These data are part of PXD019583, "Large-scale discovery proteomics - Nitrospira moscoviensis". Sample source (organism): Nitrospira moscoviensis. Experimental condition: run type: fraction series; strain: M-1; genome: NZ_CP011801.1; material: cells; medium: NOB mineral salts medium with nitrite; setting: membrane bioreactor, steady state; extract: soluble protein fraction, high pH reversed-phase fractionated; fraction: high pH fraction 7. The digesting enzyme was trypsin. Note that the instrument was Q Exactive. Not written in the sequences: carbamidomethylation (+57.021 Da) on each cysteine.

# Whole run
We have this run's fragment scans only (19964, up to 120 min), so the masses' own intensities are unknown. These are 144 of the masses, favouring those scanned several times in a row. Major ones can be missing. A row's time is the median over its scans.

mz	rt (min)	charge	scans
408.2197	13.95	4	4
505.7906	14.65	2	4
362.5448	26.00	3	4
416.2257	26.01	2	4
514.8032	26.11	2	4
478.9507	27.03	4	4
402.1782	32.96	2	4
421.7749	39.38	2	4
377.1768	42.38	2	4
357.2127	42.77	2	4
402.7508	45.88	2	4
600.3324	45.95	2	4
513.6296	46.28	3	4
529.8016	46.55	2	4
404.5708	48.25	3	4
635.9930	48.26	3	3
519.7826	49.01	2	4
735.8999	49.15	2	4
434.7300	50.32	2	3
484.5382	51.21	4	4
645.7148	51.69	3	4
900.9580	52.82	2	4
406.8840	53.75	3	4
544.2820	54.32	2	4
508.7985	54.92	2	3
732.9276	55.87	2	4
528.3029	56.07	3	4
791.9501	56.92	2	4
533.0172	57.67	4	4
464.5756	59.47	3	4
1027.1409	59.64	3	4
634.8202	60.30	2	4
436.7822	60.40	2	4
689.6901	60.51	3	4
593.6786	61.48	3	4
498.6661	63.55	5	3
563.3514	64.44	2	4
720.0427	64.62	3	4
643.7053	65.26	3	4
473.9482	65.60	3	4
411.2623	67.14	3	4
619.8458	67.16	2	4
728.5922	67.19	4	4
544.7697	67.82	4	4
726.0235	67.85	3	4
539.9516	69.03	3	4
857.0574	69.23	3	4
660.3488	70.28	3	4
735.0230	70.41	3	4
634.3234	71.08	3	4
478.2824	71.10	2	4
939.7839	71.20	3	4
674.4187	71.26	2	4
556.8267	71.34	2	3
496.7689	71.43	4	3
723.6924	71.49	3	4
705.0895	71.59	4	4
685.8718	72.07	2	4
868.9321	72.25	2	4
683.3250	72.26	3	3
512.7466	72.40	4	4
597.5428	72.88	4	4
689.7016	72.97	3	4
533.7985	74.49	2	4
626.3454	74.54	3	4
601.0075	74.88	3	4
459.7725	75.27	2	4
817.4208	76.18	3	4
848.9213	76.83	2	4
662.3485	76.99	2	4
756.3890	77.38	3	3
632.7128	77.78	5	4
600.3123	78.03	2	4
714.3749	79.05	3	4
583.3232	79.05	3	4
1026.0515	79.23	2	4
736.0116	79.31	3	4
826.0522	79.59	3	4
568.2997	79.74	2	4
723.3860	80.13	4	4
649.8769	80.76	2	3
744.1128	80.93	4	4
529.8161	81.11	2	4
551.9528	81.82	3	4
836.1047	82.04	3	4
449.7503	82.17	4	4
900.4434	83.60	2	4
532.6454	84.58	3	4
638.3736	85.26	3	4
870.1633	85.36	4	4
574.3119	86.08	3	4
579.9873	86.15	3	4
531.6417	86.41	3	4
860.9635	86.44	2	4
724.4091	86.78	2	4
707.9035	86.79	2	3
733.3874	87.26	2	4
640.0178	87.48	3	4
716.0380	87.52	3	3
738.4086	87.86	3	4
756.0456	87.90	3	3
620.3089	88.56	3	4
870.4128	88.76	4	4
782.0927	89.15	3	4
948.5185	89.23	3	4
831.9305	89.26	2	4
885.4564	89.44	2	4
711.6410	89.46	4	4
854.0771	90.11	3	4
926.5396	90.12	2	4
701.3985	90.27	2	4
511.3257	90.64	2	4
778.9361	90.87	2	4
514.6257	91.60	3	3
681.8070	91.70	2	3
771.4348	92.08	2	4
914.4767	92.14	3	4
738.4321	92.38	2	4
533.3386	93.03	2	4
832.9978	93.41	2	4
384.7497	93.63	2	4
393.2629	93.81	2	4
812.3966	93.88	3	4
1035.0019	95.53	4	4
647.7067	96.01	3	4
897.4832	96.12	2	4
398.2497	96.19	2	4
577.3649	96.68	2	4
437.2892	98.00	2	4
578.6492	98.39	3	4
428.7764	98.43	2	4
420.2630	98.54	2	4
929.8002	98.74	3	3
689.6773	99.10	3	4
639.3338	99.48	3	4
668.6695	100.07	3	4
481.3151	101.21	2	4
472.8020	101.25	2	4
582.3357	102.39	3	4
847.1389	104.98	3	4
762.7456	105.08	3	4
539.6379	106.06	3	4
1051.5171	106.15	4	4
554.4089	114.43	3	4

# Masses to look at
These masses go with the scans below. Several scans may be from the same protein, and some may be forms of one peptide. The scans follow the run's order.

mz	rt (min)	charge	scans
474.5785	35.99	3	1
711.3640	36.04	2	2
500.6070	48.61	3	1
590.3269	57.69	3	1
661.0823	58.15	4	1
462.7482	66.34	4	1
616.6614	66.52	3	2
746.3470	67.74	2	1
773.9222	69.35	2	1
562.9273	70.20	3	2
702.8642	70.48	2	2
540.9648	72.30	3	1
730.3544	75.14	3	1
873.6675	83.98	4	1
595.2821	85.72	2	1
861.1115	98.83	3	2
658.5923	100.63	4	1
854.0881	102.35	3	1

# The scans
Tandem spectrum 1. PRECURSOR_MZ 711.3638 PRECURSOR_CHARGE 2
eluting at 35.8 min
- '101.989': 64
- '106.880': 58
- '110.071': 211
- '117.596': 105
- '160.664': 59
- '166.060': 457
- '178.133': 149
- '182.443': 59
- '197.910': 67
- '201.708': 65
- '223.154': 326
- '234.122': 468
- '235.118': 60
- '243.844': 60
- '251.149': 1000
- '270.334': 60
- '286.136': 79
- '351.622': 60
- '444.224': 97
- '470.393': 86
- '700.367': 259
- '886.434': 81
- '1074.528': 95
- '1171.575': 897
Ranked matches:
#1 LHPSTWPNSGIGR (prob. 90%)
Peak assignments:
- '101.989': 64 (?)
- '106.880': 58 (?)
- '110.071': 211 (immonium H)
- '117.596': 105 (?)
- '160.664': 59 (?)
- '166.060': 457 (?)
- '178.133': 149 (?)
- '182.443': 59 (?)
- '197.910': 67 (?)
- '201.708': 65 (?)
- '223.154': 326 (a2)
- '234.122': 468 (?)
- '235.118': 60 (int(HP))
- '243.844': 60 (?)
- '251.149': 1000 (b2)
- '270.334': 60 (?)
- '286.136': 79 (?)
- '351.622': 60 (?)
- '444.224': 97 (?)
- '470.393': 86 (?)
- '700.367': 259 (y7)
- '886.434': 81 (?)
- '1074.528': 95 (y10)
- '1171.575': 897 (y11)

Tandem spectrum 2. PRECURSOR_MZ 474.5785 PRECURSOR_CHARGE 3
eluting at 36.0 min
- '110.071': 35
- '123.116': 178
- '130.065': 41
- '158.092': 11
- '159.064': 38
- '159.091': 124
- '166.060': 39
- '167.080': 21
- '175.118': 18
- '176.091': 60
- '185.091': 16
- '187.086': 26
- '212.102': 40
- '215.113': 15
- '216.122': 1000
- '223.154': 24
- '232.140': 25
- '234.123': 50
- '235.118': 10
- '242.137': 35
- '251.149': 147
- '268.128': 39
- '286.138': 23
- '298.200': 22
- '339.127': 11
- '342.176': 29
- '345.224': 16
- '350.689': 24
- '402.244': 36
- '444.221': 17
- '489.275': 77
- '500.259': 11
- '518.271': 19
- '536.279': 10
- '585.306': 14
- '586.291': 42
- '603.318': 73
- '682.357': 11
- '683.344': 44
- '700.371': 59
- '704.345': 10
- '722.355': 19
Ranked matches:
#1 LHPSTWPNSGIGR (prob. 99%)
Peak assignments:
- '110.071': 35 (immonium H)
- '123.116': 178 (?)
- '130.065': 41 (?)
- '158.092': 11 (y1-NH3)
- '159.064': 38 (?)
- '159.091': 124 (immonium W)
- '166.060': 39 (?)
- '167.080': 21 (?)
- '175.118': 18 (y1)
- '176.091': 60 (?)
- '185.091': 16 (?)
- '187.086': 26 (?)
- '212.102': 40 (?)
- '215.113': 15 (y2-NH3)
- '216.122': 1000 (?)
- '223.154': 24 (a2)
- '232.140': 25 (y2)
- '234.123': 50 (?)
- '235.118': 10 (?)
- '242.137': 35 (?)
- '251.149': 147 (b2)
- '268.128': 39 (int(PST-H2O))
- '286.138': 23 (int(PST))
- '298.200': 22 (?)
- '339.127': 11 (?)
- '342.176': 29 (y7-NH3 2+)
- '345.224': 16 (y3)
- '350.689': 24 (y7 2+)
- '402.244': 36 (y4)
- '444.221': 17 (?)
- '489.275': 77 (y5)
- '500.259': 11 (?)
- '518.271': 19 (b5-H2O)
- '536.279': 10 (b5)
- '585.306': 14 (y6-H2O)
- '586.291': 42 (y11 2+)
- '603.318': 73 (y6)
- '682.357': 11 (y7-H2O)
- '683.344': 44 (y7-NH3)
- '700.371': 59 (y7)
- '704.345': 10 (b6-H2O)
- '722.355': 19 (b6)

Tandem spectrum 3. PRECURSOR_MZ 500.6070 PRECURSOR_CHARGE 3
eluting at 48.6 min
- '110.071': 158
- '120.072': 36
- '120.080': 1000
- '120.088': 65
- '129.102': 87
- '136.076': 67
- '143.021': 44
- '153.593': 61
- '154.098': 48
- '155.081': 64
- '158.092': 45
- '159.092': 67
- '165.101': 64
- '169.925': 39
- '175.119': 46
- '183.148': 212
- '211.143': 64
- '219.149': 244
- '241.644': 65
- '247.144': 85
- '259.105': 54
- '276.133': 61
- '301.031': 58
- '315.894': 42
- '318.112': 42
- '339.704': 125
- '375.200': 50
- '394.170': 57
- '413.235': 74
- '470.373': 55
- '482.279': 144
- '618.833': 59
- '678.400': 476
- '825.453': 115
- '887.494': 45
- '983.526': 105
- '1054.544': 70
Ranked matches:
#1 VFQAAGTFPVHVAR (prob. 99%)
Peak assignments:
- '110.071': 158 (immonium H)
- '120.072': 36 (?)
- '120.080': 1000 (immonium F)
- '120.088': 65 (?)
- '129.102': 87 (?)
- '136.076': 67 (?)
- '143.021': 44 (?)
- '153.593': 61 (?)
- '154.098': 48 (?)
- '155.081': 64 (?)
- '158.092': 45 (y1-NH3)
- '159.092': 67 (?)
- '165.101': 64 (?)
- '169.925': 39 (?)
- '175.119': 46 (y1)
- '183.148': 212 (?)
- '211.143': 64 (?)
- '219.149': 244 (a2)
- '241.644': 65 (y4 2+)
- '247.144': 85 (b2)
- '259.105': 54 (?)
- '276.133': 61 (int(FQ))
- '301.031': 58 (?)
- '315.894': 42 (?)
- '318.112': 42 (?)
- '339.704': 125 (y6 2+)
- '375.200': 50 (b3)
- '394.170': 57 (?)
- '413.235': 74 (y7 2+)
- '470.373': 55 (?)
- '482.279': 144 (y4)
- '618.833': 59 (b12-H2O 2+)
- '678.400': 476 (y6)
- '825.453': 115 (?)
- '887.494': 45 (?)
- '983.526': 105 (y9)
- '1054.544': 70 (?)

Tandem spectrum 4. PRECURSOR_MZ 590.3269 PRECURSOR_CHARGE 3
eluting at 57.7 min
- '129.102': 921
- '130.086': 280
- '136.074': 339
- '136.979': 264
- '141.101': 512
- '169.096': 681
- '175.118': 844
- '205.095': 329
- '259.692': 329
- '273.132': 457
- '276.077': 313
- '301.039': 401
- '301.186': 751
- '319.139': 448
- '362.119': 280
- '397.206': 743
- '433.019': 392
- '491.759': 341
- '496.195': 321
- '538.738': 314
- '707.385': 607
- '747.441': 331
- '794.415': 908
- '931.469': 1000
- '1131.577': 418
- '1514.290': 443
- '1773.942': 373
Ranked matches:
#1 KPALDISIHSSFLANR (prob. 90%)
Peak assignments:
- '129.102': 921 (?)
- '130.086': 280 (?)
- '136.074': 339 (?)
- '136.979': 264 (?)
- '141.101': 512 (?)
- '169.096': 681 (?)
- '175.118': 844 (y1)
- '205.095': 329 (?)
- '259.692': 329 (?)
- '273.132': 457 (?)
- '276.077': 313 (?)
- '301.039': 401 (?)
- '301.186': 751 (?)
- '319.139': 448 (?)
- '362.119': 280 (?)
- '397.206': 743 (int(PALD))
- '433.019': 392 (?)
- '491.759': 341 (?)
- '496.195': 321 (?)
- '538.738': 314 (?)
- '707.385': 607 (y6)
- '747.441': 331 (?)
- '794.415': 908 (y7)
- '931.469': 1000 (y8)
- '1131.577': 418 (y10)
- '1514.290': 443 (?)
- '1773.942': 373 (?)

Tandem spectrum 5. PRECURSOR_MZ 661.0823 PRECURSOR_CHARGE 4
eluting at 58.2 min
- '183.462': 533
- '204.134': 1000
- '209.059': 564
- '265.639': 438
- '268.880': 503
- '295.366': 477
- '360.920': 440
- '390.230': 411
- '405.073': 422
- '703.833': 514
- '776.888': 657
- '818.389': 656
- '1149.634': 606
Ranked matches:
#1 RILGSCMATVGQVGNLDHENVSVGK (prob. 60%)
Peak assignments:
- '183.462': 533 (?)
- '204.134': 1000 (y2)
- '209.059': 564 (?)
- '265.639': 438 (?)
- '268.880': 503 (?)
- '295.366': 477 (?)
- '360.920': 440 (?)
- '390.230': 411 (y4)
- '405.073': 422 (?)
- '703.833': 514 (?)
- '776.888': 657 (y15 2+)
- '818.389': 656 (b7)
- '1149.634': 606 (?)

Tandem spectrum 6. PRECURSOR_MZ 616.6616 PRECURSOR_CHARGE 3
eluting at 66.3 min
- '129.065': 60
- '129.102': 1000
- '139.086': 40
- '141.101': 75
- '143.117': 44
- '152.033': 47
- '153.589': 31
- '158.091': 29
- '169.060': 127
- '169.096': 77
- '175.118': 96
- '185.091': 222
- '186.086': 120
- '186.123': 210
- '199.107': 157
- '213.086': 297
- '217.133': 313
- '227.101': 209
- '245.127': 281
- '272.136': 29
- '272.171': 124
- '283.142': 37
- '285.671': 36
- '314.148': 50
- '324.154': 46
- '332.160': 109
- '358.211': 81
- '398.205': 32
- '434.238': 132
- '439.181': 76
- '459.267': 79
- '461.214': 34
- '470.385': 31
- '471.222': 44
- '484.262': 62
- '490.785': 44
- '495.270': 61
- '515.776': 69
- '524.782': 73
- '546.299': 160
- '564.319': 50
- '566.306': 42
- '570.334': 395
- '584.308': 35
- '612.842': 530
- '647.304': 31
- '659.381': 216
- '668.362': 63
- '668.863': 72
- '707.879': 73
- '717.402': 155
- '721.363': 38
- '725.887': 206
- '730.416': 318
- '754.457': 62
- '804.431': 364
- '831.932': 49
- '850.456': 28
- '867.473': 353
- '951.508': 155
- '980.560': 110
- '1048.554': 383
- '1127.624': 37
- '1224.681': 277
Ranked matches:
#1 GKPDPEPFLHALSGLNR (prob. 99%)
Peak assignments:
- '129.065': 60 (?)
- '129.102': 1000 (?)
- '139.086': 40 (?)
- '141.101': 75 (?)
- '143.117': 44 (?)
- '152.033': 47 (?)
- '153.589': 31 (?)
- '158.091': 29 (y1-NH3)
- '169.060': 127 (?)
- '169.096': 77 (b2-NH3)
- '175.118': 96 (y1)
- '185.091': 222 (?)
- '186.086': 120 (?)
- '186.123': 210 (b2)
- '199.107': 157 (?)
- '213.086': 297 (?)
- '217.133': 313 (?)
- '227.101': 209 (?)
- '245.127': 281 (?)
- '272.136': 29 (y2-NH3)
- '272.171': 124 (?)
- '283.142': 37 (?)
- '285.671': 36 (?)
- '314.148': 50 (?)
- '324.154': 46 (int(PEP))
- '332.160': 109 (?)
- '358.211': 81 (int(PFL))
- '398.205': 32 (b4)
- '434.238': 132 (y8 2+)
- '439.181': 76 (int(PDPE))
- '459.267': 79 (y4)
- '461.214': 34 (?)
- '470.385': 31 (?)
- '471.222': 44 (int(PEPF))
- '484.262': 62 (?)
- '490.785': 44 (y9 2+)
- '495.270': 61 (int(PFLH))
- '515.776': 69 (?)
- '524.782': 73 (?)
- '546.299': 160 (y5)
- '564.319': 50 (y10 2+)
- '566.306': 42 (int(PFLHA))
- '570.334': 395 (?)
- '584.308': 35 (int(PEPFL))
- '612.842': 530 (y11 2+)
- '647.304': 31 (?)
- '659.381': 216 (y6)
- '668.362': 63 (y12-H2O 2+)
- '668.863': 72 (y12-NH3 2+)
- '707.879': 73 (?)
- '717.402': 155 (?)
- '721.363': 38 (int(PEPFLH))
- '725.887': 206 (y13 2+)
- '730.416': 318 (y7)
- '754.457': 62 (?)
- '804.431': 364 (?)
- '831.932': 49 (y15 2+)
- '850.456': 28 (y8-NH3)
- '867.473': 353 (y8)
- '951.508': 155 (?)
- '980.560': 110 (y9)
- '1048.554': 383 (?)
- '1127.624': 37 (y10)
- '1224.681': 277 (y11)
Probable co-eluting peptide: GQPFSFPLGAGR, charge 2, m/z 617.32; its peaks: 186.086 is b2, 570.334 is y6, 717.402 is y7, 804.431 is y8, 1048.554 is y10

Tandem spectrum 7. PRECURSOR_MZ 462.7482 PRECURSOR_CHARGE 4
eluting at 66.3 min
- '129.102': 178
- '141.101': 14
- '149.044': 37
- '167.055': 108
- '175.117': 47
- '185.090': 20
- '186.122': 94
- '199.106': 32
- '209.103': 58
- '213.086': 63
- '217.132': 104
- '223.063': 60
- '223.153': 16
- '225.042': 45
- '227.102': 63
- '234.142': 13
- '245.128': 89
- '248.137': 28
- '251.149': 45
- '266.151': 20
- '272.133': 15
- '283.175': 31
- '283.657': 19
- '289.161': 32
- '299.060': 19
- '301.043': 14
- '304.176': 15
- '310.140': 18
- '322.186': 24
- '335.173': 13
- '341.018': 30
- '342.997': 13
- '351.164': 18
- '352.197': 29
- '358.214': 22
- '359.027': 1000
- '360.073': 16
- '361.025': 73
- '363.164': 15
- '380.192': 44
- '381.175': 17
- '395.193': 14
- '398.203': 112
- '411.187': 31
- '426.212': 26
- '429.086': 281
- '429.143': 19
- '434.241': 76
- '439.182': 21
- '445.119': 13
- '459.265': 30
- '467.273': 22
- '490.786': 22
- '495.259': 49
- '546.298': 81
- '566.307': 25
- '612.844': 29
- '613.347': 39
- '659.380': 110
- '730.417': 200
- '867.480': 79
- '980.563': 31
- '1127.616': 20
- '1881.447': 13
The same neutral mass as scan 6, at another charge and at about the same time. Shared peaks include that scan's y6, y7, y8, y8 2+, y9, y9 2+, y10 and y11 2+.
Ranked matches:
#1 GKPDPEPFLHALSGLNR (prob. 99%)
Peak assignments:
- '129.102': 178 (?)
- '141.101': 14 (?)
- '149.044': 37 (?)
- '167.055': 108 (?)
- '175.117': 47 (y1)
- '185.090': 20 (?)
- '186.122': 94 (b2)
- '199.106': 32 (?)
- '209.103': 58 (?)
- '213.086': 63 (?)
- '217.132': 104 (?)
- '223.063': 60 (?)
- '223.153': 16 (?)
- '225.042': 45 (?)
- '227.102': 63 (?)
- '234.142': 13 (?)
- '245.128': 89 (?)
- '248.137': 28 (?)
- '251.149': 45 (?)
- '266.151': 20 (b3-NH3)
- '272.133': 15 (y2-NH3)
- '283.175': 31 (b3)
- '283.657': 19 (?)
- '289.161': 32 (y2)
- '299.060': 19 (?)
- '301.043': 14 (?)
- '304.176': 15 (?)
- '310.140': 18 (int(PDP))
- '322.186': 24 (int(LHA))
- '335.173': 13 (?)
- '341.018': 30 (?)
- '342.997': 13 (?)
- '351.164': 18 (?)
- '352.197': 29 (?)
- '358.214': 22 (int(PFL))
- '359.027': 1000 (?)
- '360.073': 16 (?)
- '361.025': 73 (?)
- '363.164': 15 (?)
- '380.192': 44 (b4-H2O)
- '381.175': 17 (b4-NH3)
- '395.193': 14 (?)
- '398.203': 112 (b4)
- '411.187': 31 (?)
- '426.212': 26 (?)
- '429.086': 281 (?)
- '429.143': 19 (?)
- '434.241': 76 (y8 2+)
- '439.182': 21 (int(PDPE))
- '445.119': 13 (?)
- '459.265': 30 (y4)
- '467.273': 22 (?)
- '490.786': 22 (y9 2+)
- '495.259': 49 (b5)
- '546.298': 81 (y5)
- '566.307': 25 (int(PFLHA))
- '612.844': 29 (y11 2+)
- '613.347': 39 (y11 2+ isotope)
- '659.380': 110 (y6)
- '730.417': 200 (y7)
- '867.480': 79 (y8)
- '980.563': 31 (y9)
- '1127.616': 20 (y10)
- '1881.447': 13 (?)

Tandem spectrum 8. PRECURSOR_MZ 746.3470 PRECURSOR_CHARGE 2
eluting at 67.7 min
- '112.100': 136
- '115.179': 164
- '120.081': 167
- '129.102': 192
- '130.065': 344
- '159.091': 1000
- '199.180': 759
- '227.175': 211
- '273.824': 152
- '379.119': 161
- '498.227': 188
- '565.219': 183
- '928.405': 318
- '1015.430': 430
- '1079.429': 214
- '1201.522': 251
Ranked matches:
#1 IIWSGSDTYFM(ox)R (prob. 60%)
Peak assignments:
- '112.100': 136 (?)
- '115.179': 164 (?)
- '120.081': 167 (immonium F)
- '129.102': 192 (?)
- '130.065': 344 (?)
- '159.091': 1000 (immonium W)
- '199.180': 759 (a2)
- '227.175': 211 (b2)
- '273.824': 152 (?)
- '379.119': 161 (?)
- '498.227': 188 (?)
- '565.219': 183 (?)
- '928.405': 318 (?)
- '1015.430': 430 (?)
- '1079.429': 214 (y9)
- '1201.522': 251 (y10-CH4SO)

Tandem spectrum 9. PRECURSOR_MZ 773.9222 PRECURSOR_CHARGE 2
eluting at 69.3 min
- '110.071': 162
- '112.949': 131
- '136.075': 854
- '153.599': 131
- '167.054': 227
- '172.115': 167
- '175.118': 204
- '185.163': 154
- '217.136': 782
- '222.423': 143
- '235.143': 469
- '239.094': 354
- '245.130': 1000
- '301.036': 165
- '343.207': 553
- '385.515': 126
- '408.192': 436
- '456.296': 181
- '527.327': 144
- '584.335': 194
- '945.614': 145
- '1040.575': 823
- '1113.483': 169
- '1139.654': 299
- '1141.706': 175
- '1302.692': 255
Ranked matches:
#1 MLYVGNTQIALPAR (prob. 99%)
Peak assignments:
- '110.071': 162 (?)
- '112.949': 131 (?)
- '136.075': 854 (immonium Y)
- '153.599': 131 (?)
- '167.054': 227 (?)
- '172.115': 167 (?)
- '175.118': 204 (y1)
- '185.163': 154 (?)
- '217.136': 782 (a2)
- '222.423': 143 (?)
- '235.143': 469 (?)
- '239.094': 354 (?)
- '245.130': 1000 (b2)
- '301.036': 165 (?)
- '343.207': 553 (y3)
- '385.515': 126 (?)
- '408.192': 436 (b3)
- '456.296': 181 (y4)
- '527.327': 144 (y5)
- '584.335': 194 (?)
- '945.614': 145 (?)
- '1040.575': 823 (y10)
- '1113.483': 169 (?)
- '1139.654': 299 (y11)
- '1141.706': 175 (?)
- '1302.692': 255 (y12)

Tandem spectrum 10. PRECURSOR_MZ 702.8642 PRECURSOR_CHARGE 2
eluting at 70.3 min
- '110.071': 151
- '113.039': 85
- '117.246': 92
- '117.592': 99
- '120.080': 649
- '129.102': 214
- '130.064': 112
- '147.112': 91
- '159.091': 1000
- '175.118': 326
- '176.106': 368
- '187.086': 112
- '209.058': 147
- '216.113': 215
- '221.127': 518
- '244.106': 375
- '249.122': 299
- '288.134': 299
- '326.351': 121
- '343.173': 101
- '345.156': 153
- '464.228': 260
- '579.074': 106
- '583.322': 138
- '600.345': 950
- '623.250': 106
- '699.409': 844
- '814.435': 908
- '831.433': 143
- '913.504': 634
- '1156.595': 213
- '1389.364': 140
Ranked matches:
#1 FTGWVDVPLSQR (prob. 99%)
Peak assignments:
- '110.071': 151 (?)
- '113.039': 85 (?)
- '117.246': 92 (?)
- '117.592': 99 (?)
- '120.080': 649 (immonium F)
- '129.102': 214 (?)
- '130.064': 112 (?)
- '147.112': 91 (?)
- '159.091': 1000 (immonium W)
- '175.118': 326 (y1)
- '176.106': 368 (?)
- '187.086': 112 (?)
- '209.058': 147 (?)
- '216.113': 215 (int(GW-CO))
- '221.127': 518 (a2)
- '244.106': 375 (int(GW))
- '249.122': 299 (b2)
- '288.134': 299 (b3-H2O)
- '326.351': 121 (?)
- '343.173': 101 (int(GWV))
- '345.156': 153 (int(TGW))
- '464.228': 260 (?)
- '579.074': 106 (?)
- '583.322': 138 (y5-NH3)
- '600.345': 950 (y5)
- '623.250': 106 (?)
- '699.409': 844 (y6)
- '814.435': 908 (y7)
- '831.433': 143 (?)
- '913.504': 634 (y8)
- '1156.595': 213 (y10)
- '1389.364': 140 (?)

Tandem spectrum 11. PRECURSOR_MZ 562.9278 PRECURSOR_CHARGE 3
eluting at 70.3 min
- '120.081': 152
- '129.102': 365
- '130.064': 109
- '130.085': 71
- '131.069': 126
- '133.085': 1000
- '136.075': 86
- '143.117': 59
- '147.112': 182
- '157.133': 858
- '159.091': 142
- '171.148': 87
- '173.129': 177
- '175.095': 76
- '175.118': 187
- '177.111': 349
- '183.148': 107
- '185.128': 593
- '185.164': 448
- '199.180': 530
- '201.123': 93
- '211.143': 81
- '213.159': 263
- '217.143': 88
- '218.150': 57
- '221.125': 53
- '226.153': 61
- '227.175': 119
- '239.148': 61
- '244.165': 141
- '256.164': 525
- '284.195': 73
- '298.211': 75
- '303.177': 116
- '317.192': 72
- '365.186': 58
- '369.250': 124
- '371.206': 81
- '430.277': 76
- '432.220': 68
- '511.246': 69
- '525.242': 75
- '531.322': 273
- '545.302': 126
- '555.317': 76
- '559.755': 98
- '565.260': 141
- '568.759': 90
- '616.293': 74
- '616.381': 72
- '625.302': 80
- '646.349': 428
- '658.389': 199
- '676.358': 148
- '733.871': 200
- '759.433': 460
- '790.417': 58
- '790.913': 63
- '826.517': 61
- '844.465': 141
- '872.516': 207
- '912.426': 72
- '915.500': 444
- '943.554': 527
Ranked matches: none found

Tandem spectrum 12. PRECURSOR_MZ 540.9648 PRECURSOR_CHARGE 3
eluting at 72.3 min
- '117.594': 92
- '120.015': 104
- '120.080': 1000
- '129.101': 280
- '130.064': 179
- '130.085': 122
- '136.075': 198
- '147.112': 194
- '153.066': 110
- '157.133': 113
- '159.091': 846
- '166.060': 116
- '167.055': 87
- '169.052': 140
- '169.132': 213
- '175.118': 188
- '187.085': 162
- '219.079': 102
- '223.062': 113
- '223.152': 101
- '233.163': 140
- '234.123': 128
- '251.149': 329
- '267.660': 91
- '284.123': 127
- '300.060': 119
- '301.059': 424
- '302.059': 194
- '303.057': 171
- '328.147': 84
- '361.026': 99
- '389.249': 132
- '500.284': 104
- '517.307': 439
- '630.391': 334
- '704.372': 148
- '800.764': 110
Ranked matches:
#1 LHPGEVATWIQTIR (prob. 90%)
Peak assignments:
- '117.594': 92 (?)
- '120.015': 104 (?)
- '120.080': 1000 (?)
- '129.101': 280 (?)
- '130.064': 179 (?)
- '130.085': 122 (?)
- '136.075': 198 (?)
- '147.112': 194 (?)
- '153.066': 110 (?)
- '157.133': 113 (?)
- '159.091': 846 (immonium W)
- '166.060': 116 (?)
- '167.055': 87 (?)
- '169.052': 140 (?)
- '169.132': 213 (?)
- '175.118': 188 (y1)
- '187.085': 162 (?)
- '219.079': 102 (?)
- '223.062': 113 (?)
- '223.152': 101 (a2)
- '233.163': 140 (?)
- '234.123': 128 (?)
- '251.149': 329 (b2)
- '267.660': 91 (?)
- '284.123': 127 (int(PGE))
- '300.060': 119 (?)
- '301.059': 424 (?)
- '302.059': 194 (?)
- '303.057': 171 (?)
- '328.147': 84 (?)
- '361.026': 99 (?)
- '389.249': 132 (y3)
- '500.284': 104 (y4-NH3)
- '517.307': 439 (y4)
- '630.391': 334 (y5)
- '704.372': 148 (b7)
- '800.764': 110 (?)

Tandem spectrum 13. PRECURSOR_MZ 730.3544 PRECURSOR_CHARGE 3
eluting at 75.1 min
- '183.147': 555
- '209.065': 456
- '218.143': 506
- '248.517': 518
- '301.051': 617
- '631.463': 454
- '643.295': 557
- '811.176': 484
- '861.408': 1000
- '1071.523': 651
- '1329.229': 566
Ranked matches:
#1 QLHAYVDSGFPLFAAMHER (prob. 60%)
Peak assignments:
- '183.147': 555 (?)
- '209.065': 456 (?)
- '218.143': 506 (?)
- '248.517': 518 (?)
- '301.051': 617 (?)
- '631.463': 454 (?)
- '643.295': 557 (y5)
- '811.176': 484 (?)
- '861.408': 1000 (y7)
- '1071.523': 651 (y9)
- '1329.229': 566 (?)

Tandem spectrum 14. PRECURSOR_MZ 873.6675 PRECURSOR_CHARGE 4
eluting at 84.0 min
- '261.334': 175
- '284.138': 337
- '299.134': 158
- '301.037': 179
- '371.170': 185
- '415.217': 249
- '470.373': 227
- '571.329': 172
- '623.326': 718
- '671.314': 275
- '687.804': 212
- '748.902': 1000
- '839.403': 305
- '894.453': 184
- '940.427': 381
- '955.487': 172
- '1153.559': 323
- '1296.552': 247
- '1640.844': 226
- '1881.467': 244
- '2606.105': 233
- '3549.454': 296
Ranked matches: unidentified

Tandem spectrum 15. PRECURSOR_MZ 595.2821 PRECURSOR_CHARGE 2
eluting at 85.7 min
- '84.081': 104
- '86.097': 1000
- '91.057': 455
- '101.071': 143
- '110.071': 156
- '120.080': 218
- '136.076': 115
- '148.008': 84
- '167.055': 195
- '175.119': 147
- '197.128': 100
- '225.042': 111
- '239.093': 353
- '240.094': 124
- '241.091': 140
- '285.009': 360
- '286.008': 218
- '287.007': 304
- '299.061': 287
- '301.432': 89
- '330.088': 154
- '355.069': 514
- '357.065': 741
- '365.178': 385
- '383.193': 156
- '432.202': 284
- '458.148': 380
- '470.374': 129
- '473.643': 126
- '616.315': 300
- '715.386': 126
Ranked matches:
#1 CWQVAIPCR (prob. 99%)
Peak assignments:
- '84.081': 104 (?)
- '86.097': 1000 (immonium L/I)
- '91.057': 455 (?)
- '101.071': 143 (immonium Q)
- '110.071': 156 (?)
- '120.080': 218 (?)
- '136.076': 115 (?)
- '148.008': 84 (?)
- '167.055': 195 (?)
- '175.119': 147 (y1)
- '197.128': 100 (?)
- '225.042': 111 (?)
- '239.093': 353 (?)
- '240.094': 124 (?)
- '241.091': 140 (?)
- '285.009': 360 (?)
- '286.008': 218 (?)
- '287.007': 304 (?)
- '299.061': 287 (?)
- '301.432': 89 (?)
- '330.088': 154 (?)
- '355.069': 514 (?)
- '357.065': 741 (?)
- '365.178': 385 (?)
- '383.193': 156 (?)
- '432.202': 284 (y3)
- '458.148': 380 (b3-NH3)
- '470.374': 129 (?)
- '473.643': 126 (?)
- '616.315': 300 (y5)
- '715.386': 126 (y6)

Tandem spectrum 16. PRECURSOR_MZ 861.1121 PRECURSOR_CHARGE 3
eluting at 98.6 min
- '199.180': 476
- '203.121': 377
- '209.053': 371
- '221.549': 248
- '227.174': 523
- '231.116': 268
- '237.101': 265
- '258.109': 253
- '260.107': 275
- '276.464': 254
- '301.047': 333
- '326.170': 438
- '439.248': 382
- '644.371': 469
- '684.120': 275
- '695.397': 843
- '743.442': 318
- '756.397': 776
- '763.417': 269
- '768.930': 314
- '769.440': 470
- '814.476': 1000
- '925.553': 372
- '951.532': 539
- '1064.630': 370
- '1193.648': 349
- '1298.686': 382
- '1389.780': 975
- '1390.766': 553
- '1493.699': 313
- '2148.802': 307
Ranked matches:
#1 VMQECNIGLFPVELHAVAGLVER (prob. 90%)
Peak assignments:
- '199.180': 476 (?)
- '203.121': 377 (a2)
- '209.053': 371 (?)
- '221.549': 248 (?)
- '227.174': 523 (?)
- '231.116': 268 (b2)
- '237.101': 265 (?)
- '258.109': 253 (int(QE))
- '260.107': 275 (int(MQ))
- '276.464': 254 (?)
- '301.047': 333 (?)
- '326.170': 438 (int(PVE))
- '439.248': 382 (?)
- '644.371': 469 (y6)
- '684.120': 275 (?)
- '695.397': 843 (y13 2+)
- '743.442': 318 (y7)
- '756.397': 776 (?)
- '763.417': 269 (?)
- '768.930': 314 (y14 2+)
- '769.440': 470 (?)
- '814.476': 1000 (y8)
- '925.553': 372 (?)
- '951.532': 539 (y9)
- '1064.630': 370 (y10)
- '1193.648': 349 (y11)
- '1298.686': 382 (?)
- '1389.780': 975 (y13)
- '1390.766': 553 (?)
- '1493.699': 313 (?)
- '2148.802': 307 (?)

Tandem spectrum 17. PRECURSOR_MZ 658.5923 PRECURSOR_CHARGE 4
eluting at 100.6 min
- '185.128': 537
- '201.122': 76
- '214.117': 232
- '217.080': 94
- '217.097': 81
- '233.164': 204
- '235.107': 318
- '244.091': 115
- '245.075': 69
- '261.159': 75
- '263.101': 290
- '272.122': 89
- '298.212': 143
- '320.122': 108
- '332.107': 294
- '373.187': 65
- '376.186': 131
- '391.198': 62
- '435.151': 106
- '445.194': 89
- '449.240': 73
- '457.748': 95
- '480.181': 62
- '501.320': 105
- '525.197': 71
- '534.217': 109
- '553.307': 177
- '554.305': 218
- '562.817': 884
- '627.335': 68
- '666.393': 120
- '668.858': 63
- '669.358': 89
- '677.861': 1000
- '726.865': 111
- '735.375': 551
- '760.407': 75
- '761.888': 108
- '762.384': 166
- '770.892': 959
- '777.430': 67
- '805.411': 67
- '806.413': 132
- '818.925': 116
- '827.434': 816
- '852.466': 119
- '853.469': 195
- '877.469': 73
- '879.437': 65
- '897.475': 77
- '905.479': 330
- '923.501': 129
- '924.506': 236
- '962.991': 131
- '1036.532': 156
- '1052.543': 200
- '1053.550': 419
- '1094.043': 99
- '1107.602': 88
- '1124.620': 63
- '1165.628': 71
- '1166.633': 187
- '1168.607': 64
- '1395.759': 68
Ranked matches:
#1 ALIFDFDGVIADTEPLHFEGLRR (prob. 99%)
Peak assignments:
- '185.128': 537 (b2)
- '201.122': 76 (?)
- '214.117': 232 (?)
- '217.080': 94 (int(DT))
- '217.097': 81 (?)
- '233.164': 204 (int(IF-CO))
- '235.107': 318 (int(FD-CO))
- '244.091': 115 (?)
- '245.075': 69 (?)
- '261.159': 75 (int(IF))
- '263.101': 290 (int(FD))
- '272.122': 89 (int(DGV))
- '298.212': 143 (b3)
- '320.122': 108 (int(FDG))
- '332.107': 294 (?)
- '373.187': 65 (?)
- '376.186': 131 (int(IFD))
- '391.198': 62 (?)
- '435.151': 106 (int(DFDG))
- '445.194': 89 (?)
- '449.240': 73 (y7-NH3 2+)
- '457.748': 95 (y7 2+)
- '480.181': 62 (?)
- '501.320': 105 (y4)
- '525.197': 71 (int(FDFD))
- '534.217': 109 (?)
- '553.307': 177 (?)
- '554.305': 218 (y9-NH3 2+)
- '562.817': 884 (y9 2+)
- '627.335': 68 (y10 2+)
- '666.393': 120 (?)
- '668.858': 63 (y11-H2O 2+)
- '669.358': 89 (y11-H2O 2+ isotope)
- '677.861': 1000 (y11 2+)
- '726.865': 111 (y12-NH3 2+)
- '735.375': 551 (y12 2+)
- '760.407': 75 (y6-NH3)
- '761.888': 108 (y13-H2O 2+)
- '762.384': 166 (y13-NH3 2+)
- '770.892': 959 (y13 2+)
- '777.430': 67 (y6)
- '805.411': 67 (?)
- '806.413': 132 (?)
- '818.925': 116 (y14-NH3 2+)
- '827.434': 816 (y14 2+)
- '852.466': 119 (?)
- '853.469': 195 (?)
- '877.469': 73 (?)
- '879.437': 65 (?)
- '897.475': 77 (?)
- '905.479': 330 (y16 2+)
- '923.501': 129 (?)
- '924.506': 236 (?)
- '962.991': 131 (y17 2+)
- '1036.532': 156 (y18 2+)
- '1052.543': 200 (?)
- '1053.550': 419 (?)
- '1094.043': 99 (y19 2+)
- '1107.602': 88 (y9-NH3)
- '1124.620': 63 (y9)
- '1165.628': 71 (?)
- '1166.633': 187 (?)
- '1168.607': 64 (?)
- '1395.759': 68 (?)

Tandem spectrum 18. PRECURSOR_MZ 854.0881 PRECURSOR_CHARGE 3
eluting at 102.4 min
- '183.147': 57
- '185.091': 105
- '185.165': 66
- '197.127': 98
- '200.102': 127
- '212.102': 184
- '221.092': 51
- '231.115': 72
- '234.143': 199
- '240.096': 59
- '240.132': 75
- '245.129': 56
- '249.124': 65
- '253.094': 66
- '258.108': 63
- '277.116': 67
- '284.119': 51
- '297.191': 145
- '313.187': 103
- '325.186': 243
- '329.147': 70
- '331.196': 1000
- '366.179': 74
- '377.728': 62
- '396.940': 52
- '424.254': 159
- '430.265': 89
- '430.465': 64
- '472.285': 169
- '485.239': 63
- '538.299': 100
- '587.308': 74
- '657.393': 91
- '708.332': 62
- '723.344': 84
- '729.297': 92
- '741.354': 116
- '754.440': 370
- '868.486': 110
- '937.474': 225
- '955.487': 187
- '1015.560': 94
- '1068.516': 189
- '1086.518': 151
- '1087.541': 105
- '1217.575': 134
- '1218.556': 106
Ranked matches:
#1 EFLVHDITMMAQEFNPGGLVPSK (prob. 99%)
Peak assignments:
- '183.147': 57 (?)
- '185.091': 105 (int(PS))
- '185.165': 66 (?)
- '197.127': 98 (int(VP))
- '200.102': 127 (int(AQ))
- '212.102': 184 (int(NP))
- '221.092': 51 (?)
- '231.115': 72 (?)
- '234.143': 199 (y2)
- '240.096': 59 (int(QE-H2O))
- '240.132': 75 (?)
- '245.129': 56 (?)
- '249.124': 65 (a2)
- '253.094': 66 (int(HD))
- '258.108': 63 (int(QE))
- '277.116': 67 (b2)
- '284.119': 51 (?)
- '297.191': 145 (?)
- '313.187': 103 (y3-H2O)
- '325.186': 243 (int(PGGL))
- '329.147': 70 (int(AQE))
- '331.196': 1000 (y3)
- '366.179': 74 (int(HDI))
- '377.728': 62 (y8 2+)
- '396.940': 52 (?)
- '424.254': 159 (int(PGGLV))
- '430.265': 89 (y4)
- '430.465': 64 (?)
- '472.285': 169 (?)
- '485.239': 63 (?)
- '538.299': 100 (?)
- '587.308': 74 (?)
- '657.393': 91 (y7)
- '708.332': 62 (?)
- '723.344': 84 (b6-H2O)
- '729.297': 92 (?)
- '741.354': 116 (b6)
- '754.440': 370 (y8)
- '868.486': 110 (y9)
- '937.474': 225 (b8-H2O)
- '955.487': 187 (b8)
- '1015.560': 94 (y10)
- '1068.516': 189 (b9-H2O)
- '1086.518': 151 (b9)
- '1087.541': 105 (?)
- '1217.575': 134 (b10)
- '1218.556': 106 (?)

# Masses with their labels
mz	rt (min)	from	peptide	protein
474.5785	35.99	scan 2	LHPSTWPNSGIGR	Putative octaheme cytochrome c (A0A0K2GA08)
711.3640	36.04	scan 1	LHPSTWPNSGIGR	Putative octaheme cytochrome c (A0A0K2GA08)
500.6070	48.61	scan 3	VFQAAGTFPVHVAR	Uncharacterized protein (A0A0K2GJS9)
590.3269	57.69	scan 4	KPALDISIHSSFLANR	Methyltransferase FkbM domain-containing protein (A0A0K2GG09)
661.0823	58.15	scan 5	RILGSCMATVGQVGNLDHENVSVGK (uncertain)	rplB, if the peptide is right
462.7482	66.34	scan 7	GKPDPEPFLHALSGLNR	Putative beta-phosphoglucomutase (A0A0K2GA83)
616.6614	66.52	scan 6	GKPDPEPFLHALSGLNR	Putative beta-phosphoglucomutase (A0A0K2GA83)
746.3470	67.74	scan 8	IIWSGSDTYFM(ox)R (uncertain)	Methyltransferase FkbM domain-containing protein (A0A0K2GG09), if the peptide is right
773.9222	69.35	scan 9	MLYVGNTQIALPAR	Methyltransferase FkbM domain-containing protein (A0A0K2GG09)
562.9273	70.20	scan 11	unknown	-
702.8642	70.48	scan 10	FTGWVDVPLSQR	gpmA
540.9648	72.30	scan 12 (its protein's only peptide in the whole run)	LHPGEVATWIQTIR	SWIM-type domain-containing protein (A0A0K2G7W1) (rests on one peptide)
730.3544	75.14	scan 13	QLHAYVDSGFPLFAAMHER (uncertain)	Uncharacterized protein (A0A0K2GJS9), if the peptide is right
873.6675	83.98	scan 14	unknown	-
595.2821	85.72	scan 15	CWQVAIPCR	Methyltransferase FkbM domain-containing protein (A0A0K2GG09)
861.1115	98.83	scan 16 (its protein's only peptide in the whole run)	VMQECNIGLFPVELHAVAGLVER	yddE (rests on one peptide)
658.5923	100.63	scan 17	ALIFDFDGVIADTEPLHFEGLRR	Putative beta-phosphoglucomutase (A0A0K2GA83)
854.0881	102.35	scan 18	EFLVHDITMMAQEFNPGGLVPSK	Uncharacterized protein (A0A0K2GJS9)

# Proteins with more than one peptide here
- Scans 3 and 18: 2 peptides of Uncharacterized protein (NITMOv2_4842, A0A0K2GJS9). These scans cover residues 188-210 and 220-233 of its 490 residues. Scan 13 may belong here too.
- Scans 4, 9 and 15: 3 peptides of Methyltransferase FkbM domain-containing protein (NITMOv2_3503, A0A0K2GG09). These scans cover residues 14-36 and 186-201 of its 232 residues. Scan 8 may belong here too.
- Scans 6, 7 and 17: 2 peptides of Putative beta-phosphoglucomutase (NITMOv2_1428, A0A0K2GA83). These scans cover residues 3-25 and 142-158 of its 228 residues.